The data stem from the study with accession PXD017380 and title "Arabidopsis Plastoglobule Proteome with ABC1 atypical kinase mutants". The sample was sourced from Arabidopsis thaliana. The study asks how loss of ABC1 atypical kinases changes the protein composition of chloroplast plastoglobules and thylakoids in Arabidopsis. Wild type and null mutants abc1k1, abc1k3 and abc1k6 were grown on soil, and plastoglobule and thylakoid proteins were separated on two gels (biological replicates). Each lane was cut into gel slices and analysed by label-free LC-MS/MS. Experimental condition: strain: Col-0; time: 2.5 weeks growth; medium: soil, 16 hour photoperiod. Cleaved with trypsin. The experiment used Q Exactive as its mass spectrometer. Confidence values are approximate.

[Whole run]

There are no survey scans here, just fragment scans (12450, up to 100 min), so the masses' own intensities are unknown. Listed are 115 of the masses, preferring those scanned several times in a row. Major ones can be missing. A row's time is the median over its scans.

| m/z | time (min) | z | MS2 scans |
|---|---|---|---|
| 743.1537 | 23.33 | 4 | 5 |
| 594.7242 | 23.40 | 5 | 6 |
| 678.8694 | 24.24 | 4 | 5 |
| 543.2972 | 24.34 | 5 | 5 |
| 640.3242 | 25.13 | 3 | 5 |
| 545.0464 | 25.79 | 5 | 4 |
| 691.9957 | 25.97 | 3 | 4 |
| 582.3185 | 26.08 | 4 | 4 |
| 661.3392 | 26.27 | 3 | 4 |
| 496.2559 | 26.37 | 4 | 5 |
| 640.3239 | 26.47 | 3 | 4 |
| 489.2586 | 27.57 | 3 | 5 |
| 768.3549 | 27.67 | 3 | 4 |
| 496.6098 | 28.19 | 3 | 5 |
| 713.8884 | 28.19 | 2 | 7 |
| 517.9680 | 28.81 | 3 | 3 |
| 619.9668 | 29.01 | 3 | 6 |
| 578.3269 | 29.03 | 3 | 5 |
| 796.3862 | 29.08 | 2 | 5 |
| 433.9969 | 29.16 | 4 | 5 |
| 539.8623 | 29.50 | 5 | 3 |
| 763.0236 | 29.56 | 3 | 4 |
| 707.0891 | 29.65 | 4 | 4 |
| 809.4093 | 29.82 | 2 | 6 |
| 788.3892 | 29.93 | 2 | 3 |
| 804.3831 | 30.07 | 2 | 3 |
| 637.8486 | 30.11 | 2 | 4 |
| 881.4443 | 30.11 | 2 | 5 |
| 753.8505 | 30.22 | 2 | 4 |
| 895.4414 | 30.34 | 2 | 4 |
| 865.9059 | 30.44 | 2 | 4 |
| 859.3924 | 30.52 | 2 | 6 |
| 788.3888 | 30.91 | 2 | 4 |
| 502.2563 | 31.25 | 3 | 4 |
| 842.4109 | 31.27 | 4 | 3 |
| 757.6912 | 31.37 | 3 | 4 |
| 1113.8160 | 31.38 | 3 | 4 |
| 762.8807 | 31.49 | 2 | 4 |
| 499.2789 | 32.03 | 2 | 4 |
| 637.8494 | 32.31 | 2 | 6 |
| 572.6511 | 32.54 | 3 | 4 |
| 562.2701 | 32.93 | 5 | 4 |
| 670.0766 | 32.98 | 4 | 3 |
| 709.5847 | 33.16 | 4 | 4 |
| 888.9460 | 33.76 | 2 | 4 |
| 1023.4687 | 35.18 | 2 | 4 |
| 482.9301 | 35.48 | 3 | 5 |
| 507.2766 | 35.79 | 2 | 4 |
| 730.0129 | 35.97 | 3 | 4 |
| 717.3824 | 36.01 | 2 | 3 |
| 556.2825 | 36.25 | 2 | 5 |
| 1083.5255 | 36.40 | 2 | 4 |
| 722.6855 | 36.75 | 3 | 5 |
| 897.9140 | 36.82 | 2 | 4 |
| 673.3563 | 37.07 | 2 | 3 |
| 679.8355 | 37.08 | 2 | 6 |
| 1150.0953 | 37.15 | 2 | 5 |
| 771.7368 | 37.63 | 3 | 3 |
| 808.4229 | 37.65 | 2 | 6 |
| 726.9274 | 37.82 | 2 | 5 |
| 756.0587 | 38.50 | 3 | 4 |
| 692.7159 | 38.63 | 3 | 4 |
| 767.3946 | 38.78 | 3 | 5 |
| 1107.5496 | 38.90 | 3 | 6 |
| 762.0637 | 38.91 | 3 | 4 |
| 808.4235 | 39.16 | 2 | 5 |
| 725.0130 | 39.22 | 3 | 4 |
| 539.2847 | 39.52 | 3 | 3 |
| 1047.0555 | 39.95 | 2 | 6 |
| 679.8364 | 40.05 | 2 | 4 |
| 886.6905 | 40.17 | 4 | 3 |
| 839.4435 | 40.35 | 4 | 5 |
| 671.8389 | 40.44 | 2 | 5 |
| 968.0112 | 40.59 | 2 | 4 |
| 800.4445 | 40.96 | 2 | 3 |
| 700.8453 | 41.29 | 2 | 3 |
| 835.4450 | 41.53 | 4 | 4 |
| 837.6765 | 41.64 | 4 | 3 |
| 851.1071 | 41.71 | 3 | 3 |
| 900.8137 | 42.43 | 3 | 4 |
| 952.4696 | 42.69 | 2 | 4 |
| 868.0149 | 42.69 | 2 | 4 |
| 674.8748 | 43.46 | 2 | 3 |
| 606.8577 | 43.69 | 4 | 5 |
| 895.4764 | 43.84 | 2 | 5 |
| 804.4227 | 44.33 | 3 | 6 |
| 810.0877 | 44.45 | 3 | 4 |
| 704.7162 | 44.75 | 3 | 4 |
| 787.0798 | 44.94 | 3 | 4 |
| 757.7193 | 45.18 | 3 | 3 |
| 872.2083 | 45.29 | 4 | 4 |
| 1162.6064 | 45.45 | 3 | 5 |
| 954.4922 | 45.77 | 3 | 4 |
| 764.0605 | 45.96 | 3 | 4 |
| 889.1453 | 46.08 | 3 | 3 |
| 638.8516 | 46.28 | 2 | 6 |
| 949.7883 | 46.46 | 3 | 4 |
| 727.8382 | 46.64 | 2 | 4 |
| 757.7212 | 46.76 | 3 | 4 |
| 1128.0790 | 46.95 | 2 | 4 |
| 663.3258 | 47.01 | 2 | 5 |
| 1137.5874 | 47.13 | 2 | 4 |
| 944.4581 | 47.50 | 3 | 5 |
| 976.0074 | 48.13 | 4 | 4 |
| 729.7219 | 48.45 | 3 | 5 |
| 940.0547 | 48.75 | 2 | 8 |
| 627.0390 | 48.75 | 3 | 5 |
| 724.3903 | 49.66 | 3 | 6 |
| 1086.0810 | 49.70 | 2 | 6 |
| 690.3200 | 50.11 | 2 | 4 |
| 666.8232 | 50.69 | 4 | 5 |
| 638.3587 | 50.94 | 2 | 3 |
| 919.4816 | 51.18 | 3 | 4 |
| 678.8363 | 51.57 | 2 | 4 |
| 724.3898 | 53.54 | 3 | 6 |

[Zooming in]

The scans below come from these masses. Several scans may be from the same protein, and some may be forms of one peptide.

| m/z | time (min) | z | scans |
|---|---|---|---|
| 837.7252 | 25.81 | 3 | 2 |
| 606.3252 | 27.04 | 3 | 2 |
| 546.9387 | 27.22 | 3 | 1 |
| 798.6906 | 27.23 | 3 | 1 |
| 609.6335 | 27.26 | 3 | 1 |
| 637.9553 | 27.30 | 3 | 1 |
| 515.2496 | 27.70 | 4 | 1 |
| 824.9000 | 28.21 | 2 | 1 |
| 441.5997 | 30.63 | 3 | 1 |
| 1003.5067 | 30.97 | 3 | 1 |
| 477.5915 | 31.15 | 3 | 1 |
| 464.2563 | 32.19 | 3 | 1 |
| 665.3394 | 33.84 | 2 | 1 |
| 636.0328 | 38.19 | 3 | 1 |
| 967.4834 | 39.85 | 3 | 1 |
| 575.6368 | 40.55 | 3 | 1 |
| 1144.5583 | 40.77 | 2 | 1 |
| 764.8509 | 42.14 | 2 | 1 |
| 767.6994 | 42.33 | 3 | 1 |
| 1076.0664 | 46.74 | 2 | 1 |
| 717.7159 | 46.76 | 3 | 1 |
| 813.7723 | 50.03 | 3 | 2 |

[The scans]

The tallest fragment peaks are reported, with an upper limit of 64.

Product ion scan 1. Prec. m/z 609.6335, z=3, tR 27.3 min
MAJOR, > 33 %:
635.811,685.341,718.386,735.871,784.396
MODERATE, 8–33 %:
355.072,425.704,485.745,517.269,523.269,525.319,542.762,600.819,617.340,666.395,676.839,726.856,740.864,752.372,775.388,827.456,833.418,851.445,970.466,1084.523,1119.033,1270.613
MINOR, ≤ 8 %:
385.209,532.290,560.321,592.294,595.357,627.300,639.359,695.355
Fragment annotation:
560.321: y6
617.340: y7
718.386: y8
833.418: y9
970.466: y10
485.745: y10^2
1084.523: y11
542.762: y11^2
592.294: y12^2
1270.613: y13
635.811: y13^2
685.341: y14^2
735.871: y15^2
784.396: y16^2
523.269: y16^3
627.300: y13-NH3^2
676.839: y14-NH3^2
726.856: y15-H2O^2
775.388: y16-H2O^2
385.209: int. PTVS
Call: AGMPTVSVNHDTGGGSAIR (0.99)

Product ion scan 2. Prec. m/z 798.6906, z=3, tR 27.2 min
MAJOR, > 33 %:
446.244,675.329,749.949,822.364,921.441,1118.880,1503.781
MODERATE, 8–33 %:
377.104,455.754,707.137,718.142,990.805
Fragment annotation:
675.329: y6
822.364: y7
921.441: y8
Call: TAENNGDVTQNSNQVM[+15.9949]NDIGEK (0.60)

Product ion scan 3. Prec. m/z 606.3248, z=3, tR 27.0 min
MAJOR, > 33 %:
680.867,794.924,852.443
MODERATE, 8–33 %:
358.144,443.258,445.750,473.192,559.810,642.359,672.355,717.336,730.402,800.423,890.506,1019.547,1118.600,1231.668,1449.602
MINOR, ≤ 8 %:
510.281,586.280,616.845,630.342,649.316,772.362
Fragment annotation:
443.258: y4
890.506: y8
445.750: y8^2
1019.547: y9
510.281: y9^2
1118.600: y10
559.810: y10^2
1231.668: y11
680.867: y12^2
730.402: y13^2
794.924: y14^2
852.443: y15^2
586.280: b5
672.355: y12-NH3^2
Call: IDEVELVEGRPHPAQK (0.99)

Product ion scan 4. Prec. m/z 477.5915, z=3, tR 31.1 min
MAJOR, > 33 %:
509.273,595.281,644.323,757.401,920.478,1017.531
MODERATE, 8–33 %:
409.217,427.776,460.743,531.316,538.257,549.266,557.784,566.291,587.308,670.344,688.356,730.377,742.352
Fragment annotation:
644.323: y5
920.478: y7
460.743: y7^2
1017.531: y8
509.273: y8^2
566.291: y9^2
Call: TVVNPYIHFGQR (0.90)

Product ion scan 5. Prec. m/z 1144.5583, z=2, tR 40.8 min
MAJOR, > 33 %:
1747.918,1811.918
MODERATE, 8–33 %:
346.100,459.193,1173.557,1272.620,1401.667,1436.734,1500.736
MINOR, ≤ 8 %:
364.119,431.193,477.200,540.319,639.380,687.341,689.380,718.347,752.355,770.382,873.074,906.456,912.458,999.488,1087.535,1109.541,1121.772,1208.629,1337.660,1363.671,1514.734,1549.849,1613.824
Fragment annotation:
912.458: y7
999.488: y8
1173.557: y10
1272.620: y11
1401.667: y12
1500.736: y13
1613.824: y14
1811.918: y16
906.456: y16^2
364.119: b3
477.200: b4
1208.629: y11-CH4SO
1337.660: y12-CH4SO
1436.734: y13-CH4SO
1747.918: y16-CH4SO
459.193: b4-H2O
770.382: b7-H2O
639.380: int. PTIVEV
Call: M[+15.9949]ESIPTIVEVSSSNM[+15.9949]YDLLK (0.90)

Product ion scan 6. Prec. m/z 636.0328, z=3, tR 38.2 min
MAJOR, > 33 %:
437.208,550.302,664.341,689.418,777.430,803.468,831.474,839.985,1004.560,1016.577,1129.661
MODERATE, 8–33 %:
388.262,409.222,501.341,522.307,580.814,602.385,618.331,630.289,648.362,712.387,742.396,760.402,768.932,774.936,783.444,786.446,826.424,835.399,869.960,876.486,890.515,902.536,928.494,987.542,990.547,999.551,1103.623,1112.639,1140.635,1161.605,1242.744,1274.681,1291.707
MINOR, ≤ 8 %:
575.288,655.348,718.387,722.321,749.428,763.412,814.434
Fragment annotation:
388.262: y3
501.341: y4
602.385: y5
689.418: y6
803.468: y7
902.536: y8
1016.577: y9
1129.661: y10
1242.744: y11
783.444: y14^2
839.985: y15^2
664.341: b6
777.430: b7
890.515: b8
1004.560: b9
1103.623: b10
786.446: y7-NH3
999.551: y9-NH3
1112.639: y10-NH3
774.936: y14-NH3^2
831.474: y15-NH3^2
760.402: b7-NH3
987.542: b9-NH3
Call: NLLADHILNVNSTLLQK (0.99)

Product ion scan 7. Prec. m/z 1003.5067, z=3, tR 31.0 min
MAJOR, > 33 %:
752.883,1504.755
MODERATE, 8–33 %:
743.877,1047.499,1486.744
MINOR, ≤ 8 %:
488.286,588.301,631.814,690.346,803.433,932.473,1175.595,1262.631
Fragment annotation: no ion series assigned
Call: none found

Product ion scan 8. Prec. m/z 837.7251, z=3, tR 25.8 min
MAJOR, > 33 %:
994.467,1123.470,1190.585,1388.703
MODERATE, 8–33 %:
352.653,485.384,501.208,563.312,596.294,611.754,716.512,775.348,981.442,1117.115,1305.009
Fragment annotation:
994.467: y10
1190.585: y12
1388.703: y14
352.653: b6^2
775.348: b7
1123.470: b11
981.442: b20-NH3^2
Call: RM[+15.9949]ESSPASSSSPTPVTDSSADSLAK (0.60)

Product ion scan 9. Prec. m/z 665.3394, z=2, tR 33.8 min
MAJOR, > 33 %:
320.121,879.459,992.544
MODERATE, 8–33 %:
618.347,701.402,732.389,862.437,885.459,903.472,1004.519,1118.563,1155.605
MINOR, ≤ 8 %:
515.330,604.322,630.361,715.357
Fragment annotation:
618.347: y5
732.389: y6
879.459: y7
992.544: y8
1155.605: y9
715.357: y6-NH3
862.437: y7-NH3
320.121: b3-H2O
Call: SSYLFNTQLEK (0.99)

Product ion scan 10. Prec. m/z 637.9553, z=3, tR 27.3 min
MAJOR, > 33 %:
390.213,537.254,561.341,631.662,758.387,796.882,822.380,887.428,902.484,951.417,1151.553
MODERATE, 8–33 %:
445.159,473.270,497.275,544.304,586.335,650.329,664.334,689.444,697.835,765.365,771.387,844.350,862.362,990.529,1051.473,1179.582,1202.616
Fragment annotation:
390.213: y3
537.254: y4
650.329: y5
765.365: y6
822.380: y7
951.417: y8
1151.553: y10
697.835: y12^2
796.882: y14^2
862.362: b8
586.335: y5-CH4SO
758.387: y7-CH4SO
887.428: y8-CH4SO
844.350: b8-H2O
Call: DGM[+15.9949]PTKDTVEGDLM[+15.9949]SQR (0.99)

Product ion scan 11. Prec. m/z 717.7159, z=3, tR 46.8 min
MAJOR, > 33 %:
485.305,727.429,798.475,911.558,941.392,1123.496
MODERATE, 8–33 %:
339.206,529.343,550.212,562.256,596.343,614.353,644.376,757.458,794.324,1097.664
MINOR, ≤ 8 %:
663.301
Fragment annotation:
485.305: y4
614.353: y5
798.475: y7
911.558: y8
1097.664: y10
794.324: b7
941.392: b8
596.343: y5-H2O
1123.496: b10-H2O
339.206: int. PIQ
Call: YEVDTDAFLSVLALEPIQK (0.90)

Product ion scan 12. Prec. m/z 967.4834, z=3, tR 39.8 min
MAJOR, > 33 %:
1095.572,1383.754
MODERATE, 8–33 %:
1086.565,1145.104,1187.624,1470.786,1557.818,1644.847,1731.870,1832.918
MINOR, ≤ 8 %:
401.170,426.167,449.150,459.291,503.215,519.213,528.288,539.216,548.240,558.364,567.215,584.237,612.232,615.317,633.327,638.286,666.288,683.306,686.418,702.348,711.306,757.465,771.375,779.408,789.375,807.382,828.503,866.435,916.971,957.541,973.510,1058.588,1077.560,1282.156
Fragment annotation:
459.291: y4
558.364: y5
686.418: y6
757.465: y7
828.503: y8
957.541: y9
1058.588: y10
1187.624: y11
1383.754: y13
1470.786: y14
1557.818: y15
779.408: y15^2
1644.847: y16
1731.870: y17
866.435: y17^2
1832.918: y18
916.971: y18^2
973.510: y19^2
1095.572: y21^2
1145.104: y22^2
612.232: b5
711.306: b6
1086.565: y21-H2O^2
584.237: a5
683.306: a6
426.167: int. DFY
633.327: int. PFLTSS
Call: GEDFYVPFLTSSSSPVETEAAQVSKPK (0.99)

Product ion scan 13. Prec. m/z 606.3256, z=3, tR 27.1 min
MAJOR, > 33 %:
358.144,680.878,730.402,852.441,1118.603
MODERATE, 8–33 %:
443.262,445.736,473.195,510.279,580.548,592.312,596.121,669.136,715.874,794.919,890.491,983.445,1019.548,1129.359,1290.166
The same precursor as scan 3 and at about the same time. Shared peaks include scan 3's y8, y9, y9^2, y10, y12^2, y13^2, y14^2 and y15^2.
Fragment annotation:
443.262: y4
890.491: y8
1019.548: y9
510.279: y9^2
1118.603: y10
680.878: y12^2
730.402: y13^2
794.919: y14^2
852.441: y15^2
Call: IDEVELVEGRPHPAQK (0.99)

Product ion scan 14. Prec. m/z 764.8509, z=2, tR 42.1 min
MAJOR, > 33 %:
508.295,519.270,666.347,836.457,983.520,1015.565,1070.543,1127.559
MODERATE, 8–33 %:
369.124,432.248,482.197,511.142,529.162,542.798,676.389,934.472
Fragment annotation:
432.248: y4
519.270: y5
666.347: y6
836.457: y8
983.520: y9
1070.543: y10
1127.559: y11
529.162: b6-NH3
Call: DDGNGSFGLFSLDGK (0.99)

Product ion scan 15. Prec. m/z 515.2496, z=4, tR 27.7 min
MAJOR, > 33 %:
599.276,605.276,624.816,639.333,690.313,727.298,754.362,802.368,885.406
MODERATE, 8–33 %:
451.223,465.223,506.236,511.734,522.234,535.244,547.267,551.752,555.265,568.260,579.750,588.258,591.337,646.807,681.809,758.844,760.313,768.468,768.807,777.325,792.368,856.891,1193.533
Fragment annotation:
639.333: y5
754.362: y6
885.406: y7
511.734: y8^2
1193.533: y10
646.807: y11^2
690.313: y12^2
758.844: y13^2
506.236: y13^3
802.368: y14^2
535.244: y14^3
568.260: y15^3
588.258: y10-H2O^2
681.809: y12-NH3^2
Call: NIQVSHSVGNHMDYDTLK (0.99)

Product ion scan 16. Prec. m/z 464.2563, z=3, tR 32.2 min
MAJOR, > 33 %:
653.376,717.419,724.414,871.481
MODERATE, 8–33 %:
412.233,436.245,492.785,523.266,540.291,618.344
Fragment annotation:
412.233: y4
540.291: y5
653.376: y6
724.414: y7
871.481: y8
436.245: y8^2
492.785: y9^2
523.266: y5-NH3
Call: SVGYLFAIQHGAK (0.99)

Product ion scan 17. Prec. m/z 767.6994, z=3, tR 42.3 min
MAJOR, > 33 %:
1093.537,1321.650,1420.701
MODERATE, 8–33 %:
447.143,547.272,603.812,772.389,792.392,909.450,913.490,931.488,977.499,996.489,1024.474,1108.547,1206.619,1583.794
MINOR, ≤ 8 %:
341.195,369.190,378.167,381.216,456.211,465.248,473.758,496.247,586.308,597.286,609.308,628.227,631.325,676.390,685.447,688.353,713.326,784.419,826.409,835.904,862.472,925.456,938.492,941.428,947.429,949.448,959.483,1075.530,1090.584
Fragment annotation:
381.216: y3
496.247: y4
772.389: y6
909.450: y7
996.489: y8
1093.537: y9
547.272: y9^2
1206.619: y10
603.812: y10^2
1321.650: y11
1420.701: y12
1583.794: y13
792.392: y13^2
835.904: y14^2
1024.474: y17^2
1075.530: y9-H2O
378.167: int. YVD
713.326: int. PSHYLD
Call: GPVDDFSYVDLPSHYLDSFK (0.99)

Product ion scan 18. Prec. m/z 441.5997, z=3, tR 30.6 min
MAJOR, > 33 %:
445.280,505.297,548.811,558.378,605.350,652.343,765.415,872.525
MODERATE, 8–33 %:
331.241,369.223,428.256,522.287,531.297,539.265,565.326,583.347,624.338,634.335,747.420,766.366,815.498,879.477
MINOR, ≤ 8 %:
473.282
Fragment annotation:
445.280: y4
815.498: y8
872.525: y9
505.297: y10^2
548.811: y11^2
605.350: y12^2
652.343: b7
765.415: b8
428.256: y4-NH3
634.335: b7-H2O
747.420: b8-H2O
Call: LISHGGSLLNLAK (0.99)

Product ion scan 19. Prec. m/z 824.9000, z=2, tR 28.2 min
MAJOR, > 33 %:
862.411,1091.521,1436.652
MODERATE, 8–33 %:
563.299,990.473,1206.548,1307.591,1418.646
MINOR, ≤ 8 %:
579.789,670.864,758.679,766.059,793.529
Fragment annotation:
563.299: y4
862.411: y7
990.473: y8
1091.521: y9
1206.548: y10
1307.591: y11
1436.652: y12
1418.646: y12-H2O
Call: VIETDTQPSDLC[+57.0215]TR[+14.0157] (0.65); else VIETDTQPSD[+14.0157]LC[+57.0215]TR (0.20)
The site of the modification is ambiguous.

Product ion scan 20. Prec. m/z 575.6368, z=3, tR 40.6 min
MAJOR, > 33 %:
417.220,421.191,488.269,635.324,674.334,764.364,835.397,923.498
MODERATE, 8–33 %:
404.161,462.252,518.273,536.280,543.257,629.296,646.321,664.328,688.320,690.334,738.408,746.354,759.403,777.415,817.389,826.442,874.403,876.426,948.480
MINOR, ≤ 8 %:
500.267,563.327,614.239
Fragment annotation:
421.191: y3
635.324: y5
764.364: y6
835.397: y7
948.480: y8
664.328: b6
777.415: b7
404.161: y3-NH3
746.354: y6-H2O
817.389: y7-H2O
646.321: b6-H2O
759.403: b7-H2O
Call: QSAYTLLLAETIC[+57.0215]NK (0.90)

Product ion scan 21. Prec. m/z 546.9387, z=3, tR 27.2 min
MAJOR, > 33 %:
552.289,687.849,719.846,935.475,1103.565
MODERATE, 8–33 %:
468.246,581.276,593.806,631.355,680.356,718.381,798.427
Fragment annotation:
798.427: y6
935.475: y7
468.246: y7^2
1103.565: y9
552.289: y9^2
719.846: y12^2
687.849: y12-CH4SO^2
680.356: int. PAHFQV
Call: TVSTM[+15.9949]PAHFQVNYK (0.90)

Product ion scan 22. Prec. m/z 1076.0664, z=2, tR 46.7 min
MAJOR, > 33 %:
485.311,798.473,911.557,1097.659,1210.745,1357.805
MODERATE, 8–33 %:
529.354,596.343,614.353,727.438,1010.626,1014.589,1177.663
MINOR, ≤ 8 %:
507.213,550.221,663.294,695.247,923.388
The same neutral mass as scan 11, in a different charge state and at about the same time. The peaks in common include scan 11's y4, y5, y7, y8 and y10.
Fragment annotation:
485.311: y4
614.353: y5
727.438: y6
798.473: y7
911.557: y8
1010.626: y9
1097.659: y10
1210.745: y11
1357.805: y12
507.213: b4
596.343: y5-H2O
923.388: b8-H2O
Call: YEVDTDAFLSVLALEPIQK (0.99)

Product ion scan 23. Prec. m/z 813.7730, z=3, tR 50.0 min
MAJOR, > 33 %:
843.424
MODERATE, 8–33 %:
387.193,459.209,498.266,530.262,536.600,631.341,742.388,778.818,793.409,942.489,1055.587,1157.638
Fragment annotation:
631.341: y5
843.424: y7
942.489: y8
742.388: b6
530.262: int. PFVDA
Call: TNQLVWIPFVDAIVPDVDLER (0.90)

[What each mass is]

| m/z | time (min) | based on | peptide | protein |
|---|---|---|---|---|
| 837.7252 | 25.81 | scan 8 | RM[+15.9949]ESSPASSSSPTPVTDSSADSLAK (uncertain) | Selenoprotein O (A0A178U9F5), if the peptide is right |
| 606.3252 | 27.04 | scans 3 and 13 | IDEVELVEGRPHPAQK | 16S rRNA processing protein RimM family (A0A5S9YCN4) |
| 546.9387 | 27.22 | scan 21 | TVSTM[+15.9949]PAHFQVNYK | STL1 |
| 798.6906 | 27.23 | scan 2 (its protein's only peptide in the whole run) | TAENNGDVTQNSNQVM[+15.9949]NDIGEK (uncertain) | hypothetical protein (A0A7G2DWB9), if the peptide is right (rests on one peptide) |
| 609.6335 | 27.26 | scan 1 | AGMPTVSVNHDTGGGSAIR | ABCF3 |
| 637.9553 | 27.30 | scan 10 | DGM[+15.9949]PTKDTVEGDLM[+15.9949]SQR | ABCF3 |
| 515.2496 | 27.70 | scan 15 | NIQVSHSVGNHMDYDTLK | At5g02940 |
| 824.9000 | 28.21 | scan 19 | VIETDTQPSDLC[+57.0215]TR[+14.0157] (site uncertain) | Uncharacterized protein At5g23890 (Q8H149) |
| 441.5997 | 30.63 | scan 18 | LISHGGSLLNLAK | NOP5-1 |
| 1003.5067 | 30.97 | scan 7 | not assigned | - |
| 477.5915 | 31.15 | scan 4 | TVVNPYIHFGQR | STL1 (or a close relative) |
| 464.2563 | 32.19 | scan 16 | SVGYLFAIQHGAK | STL1 (or a close relative) |
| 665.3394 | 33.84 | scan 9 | SSYLFNTQLEK | At5g02940 |
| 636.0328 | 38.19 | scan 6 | NLLADHILNVNSTLLQK | 16S rRNA processing protein RimM family (A0A5S9YCN4) |
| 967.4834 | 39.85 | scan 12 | GEDFYVPFLTSSSSPVETEAAQVSKPK | AMY3 |
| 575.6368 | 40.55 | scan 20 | QSAYTLLLAETIC[+57.0215]NK | At5g02940 |
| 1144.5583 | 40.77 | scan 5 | M[+15.9949]ESIPTIVEVSSSNM[+15.9949]YDLLK | At5g02940 |
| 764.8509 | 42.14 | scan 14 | DDGNGSFGLFSLDGK | AMY3 |
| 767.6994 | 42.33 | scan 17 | GPVDDFSYVDLPSHYLDSFK | SS2 |
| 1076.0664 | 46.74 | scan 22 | YEVDTDAFLSVLALEPIQK | At5g02940 |
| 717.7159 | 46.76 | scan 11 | YEVDTDAFLSVLALEPIQK | At5g02940 |
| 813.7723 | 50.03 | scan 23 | TNQLVWIPFVDAIVPDVDLER | 16S rRNA processing protein RimM family (A0A5S9YCN4) |

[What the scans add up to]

- Scans 1 and 10: 2 peptides of ABC transporter F family member 3 (ABCF3, Q8H0V6). These scans cover residues 155-173 and 283-299 of its 715 residues.
- Scans 3, 6, 13 and 23: 3 peptides of 16S rRNA processing protein RimM family (C24_LOCUS24707, A0A5S9YCN4). These scans cover residues 127-142, 231-251 and 320-336 of its 695 residues.
- Scans 4, 16 and 21: 3 peptides of Probable glycosyltransferase STELLO1 (STL1, O22943). These scans cover residues 187-199, 244-255 and 640-653 of its 771 residues. 2 of the peptides could also come from a close relative.
- Scans 5, 9, 11, 15, 20 and 22: 5 peptides of Putative ion channel POLLUX-like 1 (At5g02940, Q8VZM7). These scans cover residues 146-156, 358-396, 604-621 and 661-675 of its 813 residues.
- Scans 12 and 14: 2 peptides of Alpha-amylase 3, chloroplastic (AMY3, Q94A41). These scans cover residues 344-358 and 378-404 of its 887 residues.